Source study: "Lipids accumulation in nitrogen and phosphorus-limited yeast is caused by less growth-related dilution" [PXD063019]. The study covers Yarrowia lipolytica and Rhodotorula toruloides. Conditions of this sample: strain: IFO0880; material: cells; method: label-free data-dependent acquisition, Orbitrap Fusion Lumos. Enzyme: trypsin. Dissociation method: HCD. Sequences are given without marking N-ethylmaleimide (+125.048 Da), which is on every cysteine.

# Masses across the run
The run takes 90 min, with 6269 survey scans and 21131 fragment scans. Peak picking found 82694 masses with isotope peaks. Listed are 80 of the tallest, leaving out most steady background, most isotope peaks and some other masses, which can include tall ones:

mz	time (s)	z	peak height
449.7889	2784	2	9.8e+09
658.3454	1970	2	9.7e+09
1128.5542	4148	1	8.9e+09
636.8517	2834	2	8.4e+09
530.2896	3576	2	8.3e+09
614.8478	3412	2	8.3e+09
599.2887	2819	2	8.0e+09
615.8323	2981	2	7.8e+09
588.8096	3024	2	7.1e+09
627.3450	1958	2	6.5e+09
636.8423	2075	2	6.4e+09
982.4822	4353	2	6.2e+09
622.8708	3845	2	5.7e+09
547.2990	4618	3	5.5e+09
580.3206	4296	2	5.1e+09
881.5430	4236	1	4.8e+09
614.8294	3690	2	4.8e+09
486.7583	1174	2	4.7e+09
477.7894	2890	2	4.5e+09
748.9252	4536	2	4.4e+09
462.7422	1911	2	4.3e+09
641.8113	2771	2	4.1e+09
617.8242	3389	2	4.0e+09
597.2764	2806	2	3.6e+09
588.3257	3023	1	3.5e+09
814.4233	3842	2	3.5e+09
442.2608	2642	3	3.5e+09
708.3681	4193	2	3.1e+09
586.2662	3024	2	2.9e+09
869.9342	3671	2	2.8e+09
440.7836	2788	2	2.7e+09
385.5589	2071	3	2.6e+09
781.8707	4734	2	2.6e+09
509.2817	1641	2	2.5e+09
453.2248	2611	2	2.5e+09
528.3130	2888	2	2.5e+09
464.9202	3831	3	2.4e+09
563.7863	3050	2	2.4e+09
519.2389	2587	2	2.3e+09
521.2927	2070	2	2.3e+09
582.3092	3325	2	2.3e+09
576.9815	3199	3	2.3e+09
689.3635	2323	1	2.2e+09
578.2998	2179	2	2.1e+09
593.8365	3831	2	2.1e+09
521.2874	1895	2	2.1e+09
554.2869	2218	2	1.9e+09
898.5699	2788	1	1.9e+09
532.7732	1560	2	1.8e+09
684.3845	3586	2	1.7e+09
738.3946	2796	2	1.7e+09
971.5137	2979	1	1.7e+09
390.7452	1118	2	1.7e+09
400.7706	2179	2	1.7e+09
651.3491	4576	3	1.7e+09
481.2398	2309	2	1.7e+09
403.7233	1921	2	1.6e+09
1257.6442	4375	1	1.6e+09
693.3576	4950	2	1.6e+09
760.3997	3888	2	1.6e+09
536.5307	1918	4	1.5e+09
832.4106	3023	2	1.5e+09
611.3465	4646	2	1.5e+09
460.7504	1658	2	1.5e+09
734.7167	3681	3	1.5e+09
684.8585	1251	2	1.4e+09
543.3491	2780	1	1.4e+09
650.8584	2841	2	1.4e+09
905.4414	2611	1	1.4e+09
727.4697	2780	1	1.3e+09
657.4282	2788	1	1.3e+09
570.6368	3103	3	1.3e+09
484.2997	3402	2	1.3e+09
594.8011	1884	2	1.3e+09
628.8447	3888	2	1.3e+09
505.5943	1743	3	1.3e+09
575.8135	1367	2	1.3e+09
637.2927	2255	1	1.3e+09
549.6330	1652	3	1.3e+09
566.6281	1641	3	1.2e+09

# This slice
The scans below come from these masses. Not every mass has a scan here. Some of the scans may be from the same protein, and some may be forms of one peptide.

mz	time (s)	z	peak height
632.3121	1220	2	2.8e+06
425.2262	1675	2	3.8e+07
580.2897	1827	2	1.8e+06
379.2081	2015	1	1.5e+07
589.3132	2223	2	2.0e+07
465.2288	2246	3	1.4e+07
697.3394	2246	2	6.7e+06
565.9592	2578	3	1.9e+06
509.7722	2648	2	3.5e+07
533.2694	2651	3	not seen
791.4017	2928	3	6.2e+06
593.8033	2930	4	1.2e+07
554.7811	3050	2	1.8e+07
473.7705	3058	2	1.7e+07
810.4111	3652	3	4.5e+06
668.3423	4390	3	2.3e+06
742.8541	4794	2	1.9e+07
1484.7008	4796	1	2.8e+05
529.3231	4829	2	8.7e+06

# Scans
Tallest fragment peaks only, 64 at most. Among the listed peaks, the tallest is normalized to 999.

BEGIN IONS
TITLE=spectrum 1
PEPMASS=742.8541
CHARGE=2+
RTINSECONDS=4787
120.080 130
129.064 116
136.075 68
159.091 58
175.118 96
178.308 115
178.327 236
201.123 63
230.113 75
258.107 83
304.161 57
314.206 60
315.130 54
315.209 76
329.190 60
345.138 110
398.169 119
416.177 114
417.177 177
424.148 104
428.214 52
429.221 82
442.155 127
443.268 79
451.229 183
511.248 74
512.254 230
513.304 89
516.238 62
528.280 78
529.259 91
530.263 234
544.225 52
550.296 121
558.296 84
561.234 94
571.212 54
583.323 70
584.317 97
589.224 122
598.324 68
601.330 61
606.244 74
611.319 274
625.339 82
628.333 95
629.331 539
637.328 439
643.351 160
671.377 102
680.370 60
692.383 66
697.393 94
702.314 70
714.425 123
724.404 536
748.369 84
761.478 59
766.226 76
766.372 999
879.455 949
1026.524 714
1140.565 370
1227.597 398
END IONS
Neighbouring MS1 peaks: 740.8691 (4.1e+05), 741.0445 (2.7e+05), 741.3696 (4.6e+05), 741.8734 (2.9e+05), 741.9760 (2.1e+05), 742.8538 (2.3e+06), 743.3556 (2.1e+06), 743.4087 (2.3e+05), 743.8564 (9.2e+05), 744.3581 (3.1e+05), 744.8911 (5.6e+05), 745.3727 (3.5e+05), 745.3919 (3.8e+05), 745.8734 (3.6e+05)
Rank 1: GAESNFIESVFER
Estimated probability: 99%
Protein: aspartyl aminopeptidase (FGENESH: predicted gene_9.382, A0A0K3CL40)
Marked peaks: 766.372 [y(6)], 879.455 [y(7)], 1026.524 [y(8)], 637.328 [y(5)], 1227.597 [y(10)], 1140.565 [y(9)], 451.229 [y(3)], 120.080 [immonium F], 442.155 [b(5)-NH3], 589.224 [b(6)-NH3], 550.296 [y(4)], 129.064 [b(2)], 345.138 [b(4)], 175.118 [y(1)], 748.369 [y(6)-H2O], 258.107 [b(3)], 230.113 [a(3)], 606.244 [b(6)], 702.314 [b(7)-NH3], 304.161 [y(2)]

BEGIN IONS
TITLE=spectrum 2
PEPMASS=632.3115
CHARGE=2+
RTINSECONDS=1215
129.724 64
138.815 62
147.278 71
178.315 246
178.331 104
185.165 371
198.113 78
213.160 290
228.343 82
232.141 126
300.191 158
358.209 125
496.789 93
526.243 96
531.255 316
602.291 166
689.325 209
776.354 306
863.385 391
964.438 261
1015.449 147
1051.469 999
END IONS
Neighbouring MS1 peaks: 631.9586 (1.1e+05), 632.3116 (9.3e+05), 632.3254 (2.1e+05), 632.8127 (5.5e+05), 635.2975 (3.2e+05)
Rank 1: VLSTSSSAPSDGR
Estimated probability: 99%
Protein: aspartyl aminopeptidase (FGENESH: predicted gene_9.382, A0A0K3CL40)
Marked peaks: 1051.469 [y(11)], 863.385 [y(9)], 185.165 [a(2)], 531.255 [y(5)], 776.354 [y(8)], 213.160 [b(2)], 964.438 [y(10)], 689.325 [y(7)], 602.291 [y(6)], 300.191 [b(3)], 232.141 [y(2)], 526.243 [y(11)++]

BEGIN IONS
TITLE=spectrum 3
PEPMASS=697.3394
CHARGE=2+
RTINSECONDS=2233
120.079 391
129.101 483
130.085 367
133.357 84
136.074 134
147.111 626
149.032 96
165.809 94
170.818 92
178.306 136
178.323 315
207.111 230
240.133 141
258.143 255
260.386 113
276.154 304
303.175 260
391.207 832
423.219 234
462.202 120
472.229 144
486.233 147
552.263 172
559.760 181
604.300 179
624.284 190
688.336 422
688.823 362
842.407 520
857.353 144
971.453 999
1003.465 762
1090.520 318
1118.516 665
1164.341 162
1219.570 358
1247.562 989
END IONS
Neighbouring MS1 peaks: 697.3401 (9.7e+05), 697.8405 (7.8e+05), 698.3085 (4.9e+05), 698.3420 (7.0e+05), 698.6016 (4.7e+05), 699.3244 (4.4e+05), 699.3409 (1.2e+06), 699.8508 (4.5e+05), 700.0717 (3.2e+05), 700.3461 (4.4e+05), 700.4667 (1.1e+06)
Rank 1: SFRPPQEEFEK
Estimated probability: 99%
Protein: Vacuolar protein sorting-associated protein (AAT19DRAFT_12350, A0A2T0AFZ5)
Marked peaks: 971.453 [b(8)], 1247.562 [b(10)], 391.207 [b(3)], 1003.465 [y(8)], 1118.516 [b(9)], 147.111 [y(1)], 842.407 [b(7)], 129.101 [y(1)-H2O], 688.336 [precursor-H2O++], 120.079 [immonium F], 130.085 [y(1)-NH3], 688.823 [precursor-NH3++], 1219.570 [a(10)], 1090.520 [a(9)], 276.154 [y(2)], 258.143 [y(2)-H2O], 423.219 [y(3)], 207.111 [a(2)], 624.284 [b(10)++], 559.760 [b(9)++], 552.263 [y(4)], 486.233 [b(8)++]

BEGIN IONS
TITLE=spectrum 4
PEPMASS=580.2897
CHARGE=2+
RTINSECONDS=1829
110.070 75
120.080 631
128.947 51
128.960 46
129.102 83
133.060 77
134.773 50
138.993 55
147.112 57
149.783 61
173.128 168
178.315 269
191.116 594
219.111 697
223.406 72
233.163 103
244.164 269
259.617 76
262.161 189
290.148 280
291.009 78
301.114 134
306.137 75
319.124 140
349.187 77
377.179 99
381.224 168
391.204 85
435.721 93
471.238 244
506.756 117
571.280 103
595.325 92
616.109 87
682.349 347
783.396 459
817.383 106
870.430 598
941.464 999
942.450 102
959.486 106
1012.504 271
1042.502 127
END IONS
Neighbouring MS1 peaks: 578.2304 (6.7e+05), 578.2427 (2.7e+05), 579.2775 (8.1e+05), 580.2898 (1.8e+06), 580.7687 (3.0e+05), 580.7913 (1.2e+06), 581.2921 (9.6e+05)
Rank 1: FAASTSVDHPK
Estimated probability: 99%
Protein: Proteophosphoglycan ppg4 (AAT19DRAFT_14974, A0A2T0A9C5)
Marked peaks: 941.464 [y(9)], 219.111 [b(2)], 120.080 [immonium F], 870.430 [y(8)], 191.116 [a(2)], 783.396 [y(7)], 682.349 [y(6)], 290.148 [b(3)], 1012.504 [y(10)], 244.164 [y(2)], 471.238 [y(9)++], 381.224 [y(3)], 506.756 [y(10)++], 571.280 [precursor-H2O++], 377.179 [b(4)], 435.721 [y(8)++], 595.325 [y(5)], 129.102 [y(1)-H2O], 349.187 [a(4)], 110.070 [immonium H], 147.112 [y(1)]

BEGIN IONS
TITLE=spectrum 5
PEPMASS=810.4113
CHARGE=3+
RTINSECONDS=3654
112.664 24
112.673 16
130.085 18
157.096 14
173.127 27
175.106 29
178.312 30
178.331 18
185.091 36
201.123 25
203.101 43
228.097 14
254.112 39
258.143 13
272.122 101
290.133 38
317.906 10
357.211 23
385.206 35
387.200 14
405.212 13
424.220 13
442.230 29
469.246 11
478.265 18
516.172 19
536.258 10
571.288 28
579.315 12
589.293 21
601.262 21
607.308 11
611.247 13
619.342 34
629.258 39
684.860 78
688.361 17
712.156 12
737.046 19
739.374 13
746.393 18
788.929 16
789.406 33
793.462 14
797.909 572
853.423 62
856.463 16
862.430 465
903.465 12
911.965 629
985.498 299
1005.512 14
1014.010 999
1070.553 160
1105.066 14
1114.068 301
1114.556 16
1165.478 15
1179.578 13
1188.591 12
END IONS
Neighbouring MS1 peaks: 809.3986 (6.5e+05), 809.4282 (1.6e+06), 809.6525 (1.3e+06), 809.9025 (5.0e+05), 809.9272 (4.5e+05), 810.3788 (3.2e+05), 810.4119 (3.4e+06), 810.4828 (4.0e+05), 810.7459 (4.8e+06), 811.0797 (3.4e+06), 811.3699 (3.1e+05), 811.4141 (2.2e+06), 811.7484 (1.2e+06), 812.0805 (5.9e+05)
Rank 1: TTSLGFVEPEMPQRPLQQQSR
Estimated probability: 99%
Protein: BY PROTMAP: gi|342319308|gb|EGU11257.1| Nuclear pore complex protein [Rhodotorula glutinis ATCC 204091] (FGENESH: predicted gene_1.734, A0A0K3C7R5)
Marked peaks: 1014.010 [y(17)++], 911.965 [y(15)++], 797.909 [y(13)++], 862.430 [y(14)++], 1114.068 [y(19)++], 985.498 [y(16)++], 1070.553 [y(18)++], 272.122 [b(3)-H2O], 684.860 [y(11)++], 853.423 [y(14)-H2O++], 203.101 [b(2)], 290.133 [b(3)], 185.091 [b(2)-H2O], 385.206 [b(4)-H2O], 619.342 [y(10)++], 175.106 [a(2)], 442.230 [b(5)-H2O], 173.127 [internal-SL-CO], 201.123 [internal-SL], 589.293 [b(6)-H2O], 688.361 [b(7)-H2O], 856.463 [y(7)], 1105.066 [y(19)-H2O++], 405.212 [internal-SLGF], 258.143 [internal-SLG], 579.315 [a(6)], 607.308 [b(6)]

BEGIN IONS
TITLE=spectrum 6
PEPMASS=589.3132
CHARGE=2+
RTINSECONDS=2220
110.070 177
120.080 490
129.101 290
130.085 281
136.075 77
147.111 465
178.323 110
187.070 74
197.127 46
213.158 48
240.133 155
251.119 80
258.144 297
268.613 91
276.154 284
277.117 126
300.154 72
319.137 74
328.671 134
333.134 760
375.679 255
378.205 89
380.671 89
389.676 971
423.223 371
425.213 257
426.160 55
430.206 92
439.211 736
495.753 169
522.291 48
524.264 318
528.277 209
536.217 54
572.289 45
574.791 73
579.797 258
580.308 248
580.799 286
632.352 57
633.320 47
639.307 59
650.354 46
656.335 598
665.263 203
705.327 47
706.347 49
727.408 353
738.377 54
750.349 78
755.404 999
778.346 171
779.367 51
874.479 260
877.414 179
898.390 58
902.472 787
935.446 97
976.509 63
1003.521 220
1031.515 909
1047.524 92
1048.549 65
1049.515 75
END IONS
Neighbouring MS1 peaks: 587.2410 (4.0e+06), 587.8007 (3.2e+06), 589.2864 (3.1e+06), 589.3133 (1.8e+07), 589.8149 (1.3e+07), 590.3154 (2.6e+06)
Rank 1: RELEQVFEK
Estimated probability: 90%
Protein: BY PROTMAP: gi|342319308|gb|EGU11257.1| Nuclear pore complex protein [Rhodotorula glutinis ATCC 204091] (FGENESH: predicted gene_1.734, A0A0K3C7R5)
Marked peaks: 755.404 [b(6)], 1031.515 [b(8)], 902.472 [b(7)], 656.335 [b(5)], 120.080 [immonium F], 147.111 [y(1)], 423.223 [y(3)], 727.408 [a(6)], 258.144 [y(2)-H2O], 129.101 [y(1)-H2O], 580.799 [precursor-NH3++], 276.154 [y(2)], 130.085 [y(1)-NH3], 874.479 [a(7)], 580.308 [precursor-H2O++], 1003.521 [a(8)], 528.277 [b(4)], 328.671 [b(5)++], 277.117 [internal-FE], 378.205 [b(6)++], 639.307 [b(5)-NH3], 738.377 [b(6)-NH3], 522.291 [y(4)], 633.320 [y(5)-NH3], 650.354 [y(5)]

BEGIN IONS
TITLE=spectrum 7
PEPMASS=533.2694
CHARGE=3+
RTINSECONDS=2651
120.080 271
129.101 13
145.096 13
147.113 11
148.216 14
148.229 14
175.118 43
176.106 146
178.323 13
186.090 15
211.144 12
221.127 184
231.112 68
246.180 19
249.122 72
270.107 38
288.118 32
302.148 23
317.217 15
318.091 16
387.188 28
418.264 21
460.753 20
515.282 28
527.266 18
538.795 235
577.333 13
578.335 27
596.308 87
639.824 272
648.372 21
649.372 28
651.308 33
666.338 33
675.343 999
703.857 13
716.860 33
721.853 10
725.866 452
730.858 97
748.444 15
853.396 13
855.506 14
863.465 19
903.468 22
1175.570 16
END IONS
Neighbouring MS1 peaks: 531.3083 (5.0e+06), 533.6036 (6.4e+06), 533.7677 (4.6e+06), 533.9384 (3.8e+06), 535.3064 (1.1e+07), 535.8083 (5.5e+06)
Rank 1: FTASDGVLRPYSER
Estimated probability: 99%
Protein: Vacuolar protein sorting-associated protein (AAT19DRAFT_12350, A0A2T0AFZ5)
Marked peaks: 675.343 [y(12)++], 725.866 [y(13)++], 639.824 [y(11)++], 120.080 [immonium F], 538.795 [y(9)++], 221.127 [a(2)], 596.308 [y(10)++], 249.122 [b(2)], 231.112 [b(2)-H2O], 175.118 [y(1)], 666.338 [y(12)-H2O++], 651.308 [y(5)], 716.860 [y(13)-H2O++], 302.148 [b(3)-H2O], 903.468 [y(7)-NH3], 460.753 [y(7)++], 527.266 [precursor-H2O+++]

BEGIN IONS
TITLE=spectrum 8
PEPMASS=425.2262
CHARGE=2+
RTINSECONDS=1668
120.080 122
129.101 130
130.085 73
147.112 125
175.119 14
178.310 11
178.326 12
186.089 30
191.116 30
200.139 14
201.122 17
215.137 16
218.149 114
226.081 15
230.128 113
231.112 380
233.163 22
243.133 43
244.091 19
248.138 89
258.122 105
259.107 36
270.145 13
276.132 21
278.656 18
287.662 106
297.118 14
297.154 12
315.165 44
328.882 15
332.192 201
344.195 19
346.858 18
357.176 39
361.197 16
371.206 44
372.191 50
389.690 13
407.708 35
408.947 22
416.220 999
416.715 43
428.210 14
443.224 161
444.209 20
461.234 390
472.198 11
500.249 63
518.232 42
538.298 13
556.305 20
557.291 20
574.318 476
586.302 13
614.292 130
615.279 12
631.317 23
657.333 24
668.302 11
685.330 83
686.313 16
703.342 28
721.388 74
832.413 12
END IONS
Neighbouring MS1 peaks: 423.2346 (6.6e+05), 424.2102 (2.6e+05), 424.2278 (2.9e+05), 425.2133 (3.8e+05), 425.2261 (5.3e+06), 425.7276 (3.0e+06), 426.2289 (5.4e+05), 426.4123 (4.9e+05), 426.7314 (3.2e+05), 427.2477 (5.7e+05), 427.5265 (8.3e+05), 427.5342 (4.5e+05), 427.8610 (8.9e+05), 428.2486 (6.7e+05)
Rank 1: QFLENAK
Estimated probability: 98%
Protein: Thioredoxin (Rt10032_c07g3221, A0A511KIE5)
Marked peaks: 416.220 [precursor-H2O++], 574.318 [y(5)], 461.234 [y(4)], 332.192 [y(3)], 443.224 [y(4)-H2O], 129.101 [y(1)-H2O], 614.292 [b(5)-H2O], 147.112 [y(1)], 120.080 [immonium F], 218.149 [y(2)], 287.662 [y(5)++], 258.122 [b(2)-H2O], 248.138 [a(2)], 685.330 [b(6)-H2O], 721.388 [y(6)], 130.085 [y(1)-NH3], 500.249 [b(4)-H2O], 372.191 [b(3)-NH3], 315.165 [y(3)-NH3], 371.206 [b(3)-H2O], 243.133 [internal-LE], 416.715 [precursor-NH3++], 357.176 [internal-LEN], 259.107 [b(2)-NH3], 186.089 [internal-NA], 703.342 [b(6)], 276.132 [b(2)], 556.305 [y(5)-H2O], 444.209 [y(4)-NH3], 557.291 [y(5)-NH3], 244.091 [internal-EN], 278.656 [y(5)-H2O++], 201.122 [y(2)-NH3], 361.197 [y(6)++], 686.313 [b(6)-NH3], 215.137 [internal-LE-CO], 226.081 [internal-EN-H2O], 428.210 [internal-LENA], 200.139 [y(2)-H2O], 615.279 [b(5)-NH3]

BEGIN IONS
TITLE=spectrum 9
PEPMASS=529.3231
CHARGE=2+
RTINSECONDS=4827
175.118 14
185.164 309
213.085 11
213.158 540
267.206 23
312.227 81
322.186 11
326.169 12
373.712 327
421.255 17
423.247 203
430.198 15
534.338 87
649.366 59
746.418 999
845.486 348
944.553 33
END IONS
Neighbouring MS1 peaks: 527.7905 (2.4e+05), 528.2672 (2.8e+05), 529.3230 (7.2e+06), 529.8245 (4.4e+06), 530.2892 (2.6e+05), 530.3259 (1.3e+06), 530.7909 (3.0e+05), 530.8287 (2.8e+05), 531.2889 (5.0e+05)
Rank 1: LVVPDLVFR
Estimated probability: 99%
Protein: BY PROTMAP: gi|342319308|gb|EGU11257.1| Nuclear pore complex protein [Rhodotorula glutinis ATCC 204091] (FGENESH: predicted gene_1.734, A0A0K3C7R5)
Marked peaks: 746.418 [y(6)], 213.158 [b(2)], 845.486 [y(7)], 373.712 [y(6)++], 185.164 [a(2)], 423.247 [y(7)++], 534.338 [y(4)], 312.227 [b(3)], 649.366 [y(5)], 944.553 [y(8)], 421.255 [y(3)], 175.118 [y(1)], 326.169 [internal-PDL], 213.085 [internal-PD], 322.186 [y(2)]

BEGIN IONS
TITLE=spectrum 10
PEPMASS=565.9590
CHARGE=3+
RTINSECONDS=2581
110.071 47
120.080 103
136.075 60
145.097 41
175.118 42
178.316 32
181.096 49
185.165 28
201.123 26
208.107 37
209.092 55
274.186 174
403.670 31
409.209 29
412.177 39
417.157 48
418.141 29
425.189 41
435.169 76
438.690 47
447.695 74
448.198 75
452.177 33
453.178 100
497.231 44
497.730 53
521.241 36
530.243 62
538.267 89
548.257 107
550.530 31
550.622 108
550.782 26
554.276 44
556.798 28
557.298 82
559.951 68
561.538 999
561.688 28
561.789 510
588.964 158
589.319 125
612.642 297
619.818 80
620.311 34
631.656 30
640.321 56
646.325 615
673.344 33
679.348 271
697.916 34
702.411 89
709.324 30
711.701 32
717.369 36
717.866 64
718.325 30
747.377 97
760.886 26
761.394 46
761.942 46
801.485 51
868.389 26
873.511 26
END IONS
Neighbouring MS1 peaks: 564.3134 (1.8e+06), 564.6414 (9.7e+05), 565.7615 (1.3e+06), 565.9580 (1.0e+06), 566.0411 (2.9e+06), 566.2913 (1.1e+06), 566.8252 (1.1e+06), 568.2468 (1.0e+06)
Rank 1: FNHEGHTAVISIDVR isolated at M+1
Estimated probability: 99%
Protein: Vacuolar protein sorting-associated protein (AAT19DRAFT_12350, A0A2T0AFZ5)
Marked peaks: 274.186 [y(2)], 589.319 [y(5)], 120.080 [immonium F], 702.411 [y(6)], 448.198 [b(8)++ isotope], 447.695 [b(8)++], 559.951 [precursor-NH3+++], 717.866 [y(13)++ isotope], 497.730 [b(9)++ isotope], 801.485 [y(7)], 110.071 [immonium H], 438.690 [b(8)-H2O++], 761.394 [b(14)++ isotope], 497.231 [b(9)++], 175.118 [y(1)], 412.177 [b(7)++], 717.369 [y(13)++], 403.670 [b(7)-NH3++], 760.886 [b(14)++]

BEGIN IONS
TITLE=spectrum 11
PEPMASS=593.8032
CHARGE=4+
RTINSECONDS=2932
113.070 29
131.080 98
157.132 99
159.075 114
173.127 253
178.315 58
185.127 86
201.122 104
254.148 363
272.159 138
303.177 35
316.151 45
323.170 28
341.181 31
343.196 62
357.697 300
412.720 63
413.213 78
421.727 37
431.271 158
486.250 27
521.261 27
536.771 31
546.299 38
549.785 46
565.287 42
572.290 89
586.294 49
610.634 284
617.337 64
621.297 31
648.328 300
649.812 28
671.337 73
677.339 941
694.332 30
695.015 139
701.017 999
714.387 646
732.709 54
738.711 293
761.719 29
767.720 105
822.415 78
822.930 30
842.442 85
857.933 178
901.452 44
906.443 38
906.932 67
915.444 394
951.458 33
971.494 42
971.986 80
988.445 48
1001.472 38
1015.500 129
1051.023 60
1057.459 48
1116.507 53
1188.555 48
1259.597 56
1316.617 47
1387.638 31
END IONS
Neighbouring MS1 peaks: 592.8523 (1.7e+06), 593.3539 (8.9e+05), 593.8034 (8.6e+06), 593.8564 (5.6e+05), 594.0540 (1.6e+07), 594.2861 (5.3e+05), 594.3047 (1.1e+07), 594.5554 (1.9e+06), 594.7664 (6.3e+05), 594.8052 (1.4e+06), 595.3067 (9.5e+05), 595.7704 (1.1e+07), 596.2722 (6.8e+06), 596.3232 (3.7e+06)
Rank 1: ASLASLDAGRGPFGTEQPADQRK
Estimated probability: 99%
Protein: a variant or close relative of BY PROTMAP: gi|342319308|gb|EGU11257.1| Nuclear pore complex protein [Rhodotorula glutinis ATCC 204091] (FGENESH: predicted gene_1.734, A0A0K3C7R5)
Marked peaks: 701.017 [y(20)+++], 677.339 [y(19)+++], 714.387 [y(6)], 915.444 [y(17)++], 254.148 [b(3)-H2O], 357.697 [y(6)++], 648.328 [y(18)+++], 738.711 [y(21)+++], 610.634 [y(17)+++], 173.127 [internal-SL-CO], 857.933 [y(16)++], 431.271 [y(3)], 272.159 [b(3)], 1015.500 [y(19)++], 159.075 [b(2)], 767.720 [y(22)+++], 201.122 [internal-SL], 157.132 [internal-LA-CO], 131.080 [a(2)], 572.290 [y(16)+++], 185.127 [internal-LA], 842.442 [y(7)], 971.986 [y(18)++], 822.415 [y(15)++], 413.213 [y(7)-NH3++], 906.932 [y(17)-NH3++], 617.337 [y(5)], 412.720 [y(7)-H2O++], 343.196 [b(4)], 1051.023 [y(20)++], 1259.597 [y(11)-NH3], 316.151 [internal-SLD], 565.287 [y(10)++], 971.494 [y(8)], 906.443 [y(17)-H2O++], 546.299 [y(4)], 421.727 [y(7)++], 536.771 [y(9)++], 486.250 [y(8)++]

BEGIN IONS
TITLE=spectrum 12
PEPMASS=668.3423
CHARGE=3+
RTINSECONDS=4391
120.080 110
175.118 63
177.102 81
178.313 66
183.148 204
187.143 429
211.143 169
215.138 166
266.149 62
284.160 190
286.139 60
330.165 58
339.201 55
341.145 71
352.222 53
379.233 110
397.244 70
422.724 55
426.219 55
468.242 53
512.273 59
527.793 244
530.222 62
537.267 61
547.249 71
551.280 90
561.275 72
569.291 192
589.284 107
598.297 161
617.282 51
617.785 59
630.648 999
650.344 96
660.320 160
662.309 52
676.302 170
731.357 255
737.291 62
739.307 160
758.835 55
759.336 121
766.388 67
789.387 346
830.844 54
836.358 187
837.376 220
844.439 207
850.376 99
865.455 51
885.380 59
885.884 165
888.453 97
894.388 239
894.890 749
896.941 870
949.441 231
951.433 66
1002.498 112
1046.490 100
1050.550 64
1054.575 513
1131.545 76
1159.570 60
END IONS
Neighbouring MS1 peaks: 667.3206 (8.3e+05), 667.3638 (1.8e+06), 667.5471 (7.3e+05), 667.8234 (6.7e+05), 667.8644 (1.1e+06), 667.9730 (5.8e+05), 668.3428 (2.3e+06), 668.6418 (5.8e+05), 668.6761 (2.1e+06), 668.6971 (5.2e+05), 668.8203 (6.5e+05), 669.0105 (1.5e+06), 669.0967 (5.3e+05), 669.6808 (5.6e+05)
Rank 1: IPPGGECAVPILAAYHNR
Estimated probability: 99%
Protein: Vacuolar protein sorting-associated protein (AAT19DRAFT_12350, A0A2T0AFZ5)
Marked peaks: 630.648 [y(17)+++], 896.941 [y(16)++], 1054.575 [y(9)], 731.357 [y(6)], 527.793 [y(9)++], 949.441 [b(9)], 844.439 [y(7)], 183.148 [a(2)], 211.143 [b(2)], 598.297 [y(16)+++], 660.320 [y(5)], 589.284 [y(4)], 1046.490 [b(10)], 850.376 [b(8)], 551.280 [b(6)], 341.145 [internal-PGGE], 175.118 [y(1)], 1159.570 [b(11)], 426.219 [y(3)], 422.724 [y(7)++]

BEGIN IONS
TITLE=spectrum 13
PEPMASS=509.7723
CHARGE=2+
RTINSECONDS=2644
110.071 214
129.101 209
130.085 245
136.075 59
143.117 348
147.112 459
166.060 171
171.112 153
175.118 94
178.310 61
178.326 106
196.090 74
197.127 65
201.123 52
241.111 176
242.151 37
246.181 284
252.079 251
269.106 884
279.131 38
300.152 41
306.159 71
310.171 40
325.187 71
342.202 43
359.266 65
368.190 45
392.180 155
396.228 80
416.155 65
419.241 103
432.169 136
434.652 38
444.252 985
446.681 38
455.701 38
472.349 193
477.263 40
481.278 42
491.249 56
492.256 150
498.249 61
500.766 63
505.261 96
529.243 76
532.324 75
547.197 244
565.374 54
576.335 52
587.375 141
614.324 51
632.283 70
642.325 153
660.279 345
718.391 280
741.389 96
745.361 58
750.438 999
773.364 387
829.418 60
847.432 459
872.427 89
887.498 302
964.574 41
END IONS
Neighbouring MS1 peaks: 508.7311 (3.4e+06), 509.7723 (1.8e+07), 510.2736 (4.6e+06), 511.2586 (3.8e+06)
Rank 1: MHYDILVK
Estimated probability: 99%
Protein: Vacuolar protein sorting-associated protein (AAT19DRAFT_12350, A0A2T0AFZ5)
Marked peaks: 750.438 [y(6)], 444.252 [y(7)++], 269.106 [b(2)], 147.112 [y(1)], 773.364 [b(6)], 660.279 [b(5)], 887.498 [y(7)], 246.181 [y(2)], 130.085 [y(1)-NH3], 547.197 [b(4)], 110.071 [immonium H], 129.101 [y(1)-H2O], 472.349 [y(4)], 241.111 [a(2)], 392.180 [internal-YDI], 587.375 [y(5)], 432.169 [b(3)], 505.261 [internal-YDIL], 872.427 [b(7)], 529.243 [internal-HYDI], 632.283 [a(5)], 359.266 [y(3)], 416.155 [internal-HYD], 500.766 [precursor-H2O++], 136.075 [immonium Y], 342.202 [internal-DIL]

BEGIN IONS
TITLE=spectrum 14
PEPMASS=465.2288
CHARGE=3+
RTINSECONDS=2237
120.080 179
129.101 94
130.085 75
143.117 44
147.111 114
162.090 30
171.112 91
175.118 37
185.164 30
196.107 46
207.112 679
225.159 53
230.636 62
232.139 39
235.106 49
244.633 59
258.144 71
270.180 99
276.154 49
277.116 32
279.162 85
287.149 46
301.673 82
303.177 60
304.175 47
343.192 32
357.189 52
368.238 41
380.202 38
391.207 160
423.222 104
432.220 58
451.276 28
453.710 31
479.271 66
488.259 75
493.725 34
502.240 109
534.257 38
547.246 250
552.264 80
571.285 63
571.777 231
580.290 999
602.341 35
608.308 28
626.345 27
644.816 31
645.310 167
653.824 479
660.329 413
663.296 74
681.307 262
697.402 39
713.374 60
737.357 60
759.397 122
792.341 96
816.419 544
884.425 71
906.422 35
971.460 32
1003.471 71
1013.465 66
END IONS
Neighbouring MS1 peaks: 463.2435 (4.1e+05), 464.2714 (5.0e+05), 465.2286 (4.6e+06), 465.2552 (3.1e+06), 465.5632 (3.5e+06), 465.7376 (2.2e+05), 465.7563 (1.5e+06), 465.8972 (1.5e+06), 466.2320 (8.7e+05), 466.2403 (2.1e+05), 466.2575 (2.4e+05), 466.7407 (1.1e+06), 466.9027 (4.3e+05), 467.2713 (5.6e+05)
Same neutral mass as scan 3, in a different charge state and at about the same time. Shared peaks include scan 3's b(3), b(8), y(1), y(2), y(3), y(4) and y(8).
Rank 1: SFRPPQEEFEK
Estimated probability: 99%
Protein: Vacuolar protein sorting-associated protein (AAT19DRAFT_12350, A0A2T0AFZ5)
Marked peaks: 580.290 [y(9)++], 207.112 [a(2)], 653.824 [y(10)++], 681.307 [y(5)], 571.777 [y(9)-NH3++], 120.080 [immonium F], 645.310 [y(10)-NH3++], 391.207 [b(3)], 147.111 [y(1)], 502.240 [y(8)++], 423.222 [y(3)], 792.341 [y(6)-NH3], 129.101 [y(1)-H2O], 552.264 [y(4)], 488.259 [b(4)], 130.085 [y(1)-NH3], 663.296 [y(5)-H2O], 258.144 [y(2)-H2O], 1003.471 [y(8)], 479.271 [internal-RPPQ], 571.285 [y(9)-H2O++], 713.374 [b(6)], 244.633 [b(4)++], 357.189 [b(6)++], 276.154 [y(2)], 235.106 [b(2)], 304.175 [internal-FR], 196.107 [b(3)++], 534.257 [y(4)-H2O], 906.422 [y(7)], 493.725 [y(8)-NH3++], 971.460 [b(8)], 277.116 [internal-EF], 453.710 [y(7)++], 644.816 [y(10)-H2O++]
Likely interfering peptide: IGVLDEQR (2+, m/z 465.26): 171.112 [b(2)], 175.118 [y(1)], 270.180 [b(3)], 303.177 [y(2)], 432.220 [y(3)], 547.246 [y(4)], 660.329 [y(5)], 759.397 [y(6)], 816.419 [y(7)]

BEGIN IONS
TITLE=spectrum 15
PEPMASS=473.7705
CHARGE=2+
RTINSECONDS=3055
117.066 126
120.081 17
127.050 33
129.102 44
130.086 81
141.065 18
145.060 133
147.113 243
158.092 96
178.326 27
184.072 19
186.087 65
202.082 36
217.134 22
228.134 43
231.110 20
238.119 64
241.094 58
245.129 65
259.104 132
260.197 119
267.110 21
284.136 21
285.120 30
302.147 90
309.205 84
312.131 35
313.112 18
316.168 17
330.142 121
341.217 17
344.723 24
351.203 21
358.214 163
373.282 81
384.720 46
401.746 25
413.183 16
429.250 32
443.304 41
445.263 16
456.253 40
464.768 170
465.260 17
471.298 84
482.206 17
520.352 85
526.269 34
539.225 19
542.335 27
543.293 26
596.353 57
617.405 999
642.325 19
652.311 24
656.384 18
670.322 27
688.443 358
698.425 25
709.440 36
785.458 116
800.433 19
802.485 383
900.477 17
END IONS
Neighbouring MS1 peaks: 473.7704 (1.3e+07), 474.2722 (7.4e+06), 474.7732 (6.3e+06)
Rank 1: GSNAPFLIK
Estimated probability: 99%
Protein: Vacuolar protein sorting-associated protein (AAT19DRAFT_12350, A0A2T0AFZ5)
Marked peaks: 617.405 [y(5)], 802.485 [y(7)], 688.443 [y(6)], 147.113 [y(1)], 464.768 [precursor-H2O++], 358.214 [internal-PFL], 145.060 [b(2)], 259.104 [b(3)], 117.066 [a(2)], 330.142 [b(4)], 260.197 [y(2)], 785.458 [y(7)-NH3], 158.092 [internal-NA-CO], 302.147 [a(4)], 520.352 [y(4)], 309.205 [y(5)++], 471.298 [internal-PFLI], 130.086 [y(1)-NH3], 373.282 [y(3)], 186.087 [internal-NA], 245.129 [internal-PF], 241.094 [b(3)-H2O], 129.102 [y(1)-H2O], 202.082 [internal-SN], 312.131 [b(4)-H2O], 127.050 [b(2)-H2O], 429.250 [internal-APFL], 670.322 [b(7)-NH3], 401.746 [y(7)++], 344.723 [y(6)++], 217.134 [internal-PF-CO], 231.110 [a(3)], 184.072 [internal-SN-H2O], 800.433 [b(8)], 313.112 [b(4)-NH3], 316.168 [internal-APF], 465.260 [precursor-NH3++], 120.081 [immonium F], 445.263 [y(8)++]

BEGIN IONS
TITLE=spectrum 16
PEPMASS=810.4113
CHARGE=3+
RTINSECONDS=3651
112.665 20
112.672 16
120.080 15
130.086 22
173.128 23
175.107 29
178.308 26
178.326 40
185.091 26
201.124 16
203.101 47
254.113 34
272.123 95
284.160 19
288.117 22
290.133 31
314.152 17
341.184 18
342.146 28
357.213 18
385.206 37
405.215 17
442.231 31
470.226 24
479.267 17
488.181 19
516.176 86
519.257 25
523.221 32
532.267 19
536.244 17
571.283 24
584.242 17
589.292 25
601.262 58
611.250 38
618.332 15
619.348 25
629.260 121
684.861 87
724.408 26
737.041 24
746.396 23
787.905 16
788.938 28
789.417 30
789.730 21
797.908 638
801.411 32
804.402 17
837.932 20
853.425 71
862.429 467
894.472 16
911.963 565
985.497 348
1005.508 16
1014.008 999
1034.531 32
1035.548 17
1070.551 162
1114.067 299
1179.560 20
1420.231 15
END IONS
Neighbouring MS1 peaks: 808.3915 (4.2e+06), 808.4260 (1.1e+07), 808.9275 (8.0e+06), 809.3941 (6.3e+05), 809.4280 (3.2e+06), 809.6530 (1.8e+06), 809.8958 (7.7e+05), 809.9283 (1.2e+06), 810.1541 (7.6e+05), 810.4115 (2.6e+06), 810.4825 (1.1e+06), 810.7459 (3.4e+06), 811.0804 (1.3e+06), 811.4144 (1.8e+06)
Same precursor as scan 5 and at about the same time. The peaks in common include scan 5's y(11)++, y(13)++, y(14)++, y(15)++, y(16)++, y(17)++, y(18)++ and y(19)++.
Rank 1: TTSLGFVEPEMPQRPLQQQSR
Estimated probability: 90%
Protein: BY PROTMAP: gi|342319308|gb|EGU11257.1| Nuclear pore complex protein [Rhodotorula glutinis ATCC 204091] (FGENESH: predicted gene_1.734, A0A0K3C7R5)
Marked peaks: 1014.008 [y(17)++], 797.908 [y(13)++], 911.963 [y(15)++], 862.429 [y(14)++], 985.497 [y(16)++], 1114.067 [y(19)++], 1070.551 [y(18)++], 272.123 [b(3)-H2O], 684.861 [y(11)++], 853.425 [y(14)-H2O++], 203.101 [b(2)], 385.206 [b(4)-H2O], 442.231 [b(5)-H2O], 290.133 [b(3)], 175.107 [a(2)], 185.091 [b(2)-H2O], 589.292 [b(6)-H2O], 173.128 [internal-SL-CO], 804.402 [precursor-H2O+++], 405.215 [internal-SLGF], 201.124 [internal-SL], 120.080 [immonium F]

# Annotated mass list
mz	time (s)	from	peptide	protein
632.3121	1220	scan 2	VLSTSSSAPSDGR	aspartyl aminopeptidase (A0A0K3CL40)
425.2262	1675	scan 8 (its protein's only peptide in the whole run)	QFLENAK	Thioredoxin (A0A511KIE5) (rests on one peptide)
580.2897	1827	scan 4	FAASTSVDHPK	Proteophosphoglycan ppg4 (A0A2T0A9C5)
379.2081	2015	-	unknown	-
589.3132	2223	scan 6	RELEQVFEK	BY PROTMAP: gi|342319308|gb|EGU11257.1| Nuclear pore complex protein [Rhodotorula glutinis ATCC 204091] (A0A0K3C7R5)
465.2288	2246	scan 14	SFRPPQEEFEK	Vacuolar protein sorting-associated protein (A0A2T0AFZ5)
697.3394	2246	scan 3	SFRPPQEEFEK	Vacuolar protein sorting-associated protein (A0A2T0AFZ5)
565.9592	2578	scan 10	FNHEGHTAVISIDVR isolated at M+1	Vacuolar protein sorting-associated protein (A0A2T0AFZ5)
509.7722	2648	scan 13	MHYDILVK	Vacuolar protein sorting-associated protein (A0A2T0AFZ5)
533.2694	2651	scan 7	FTASDGVLRPYSER	Vacuolar protein sorting-associated protein (A0A2T0AFZ5)
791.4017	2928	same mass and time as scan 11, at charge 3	ASLASLDAGRGPFGTEQPADQRK	a variant or close relative of BY PROTMAP: gi|342319308|gb|EGU11257.1| Nuclear pore complex protein [Rhodotorula glutinis ATCC 204091] (A0A0K3C7R5)
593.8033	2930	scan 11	ASLASLDAGRGPFGTEQPADQRK	a variant or close relative of BY PROTMAP: gi|342319308|gb|EGU11257.1| Nuclear pore complex protein [Rhodotorula glutinis ATCC 204091] (A0A0K3C7R5)
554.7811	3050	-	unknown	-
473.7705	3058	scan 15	GSNAPFLIK	Vacuolar protein sorting-associated protein (A0A2T0AFZ5)
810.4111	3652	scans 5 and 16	TTSLGFVEPEMPQRPLQQQSR	BY PROTMAP: gi|342319308|gb|EGU11257.1| Nuclear pore complex protein [Rhodotorula glutinis ATCC 204091] (A0A0K3C7R5)
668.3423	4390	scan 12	IPPGGECAVPILAAYHNR	Vacuolar protein sorting-associated protein (A0A2T0AFZ5)
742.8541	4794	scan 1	GAESNFIESVFER	aspartyl aminopeptidase (A0A0K3CL40)
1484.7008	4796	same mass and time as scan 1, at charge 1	GAESNFIESVFER	aspartyl aminopeptidase (A0A0K3CL40)
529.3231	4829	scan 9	LVVPDLVFR	BY PROTMAP: gi|342319308|gb|EGU11257.1| Nuclear pore complex protein [Rhodotorula glutinis ATCC 204091] (A0A0K3C7R5)

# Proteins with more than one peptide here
- Scans 1 and 2: 2 peptides of aspartyl aminopeptidase (FGENESH: predicted gene_9.382, A0A0K3CL40). These scans cover residues 295-307 and 326-338 of its 496 residues.
- Scans 3, 7, 10, 12, 13, 14 and 15: 6 peptides of Vacuolar protein sorting-associated protein (AAT19DRAFT_12350, A0A2T0AFZ5). These scans cover residues 314-324, 1273-1280, 1942-1950, 2086-2103, 2580-2594 and 3084-3097 of its 3211 residues.
- Scans 5, 6, 9, 11 and 16: 4 peptides of BY PROTMAP: gi|342319308|gb|EGU11257.1| Nuclear pore complex protein [Rhodotorula glutinis ATCC 204091] (FGENESH: predicted gene_1.734, A0A0K3C7R5) or of its close relatives.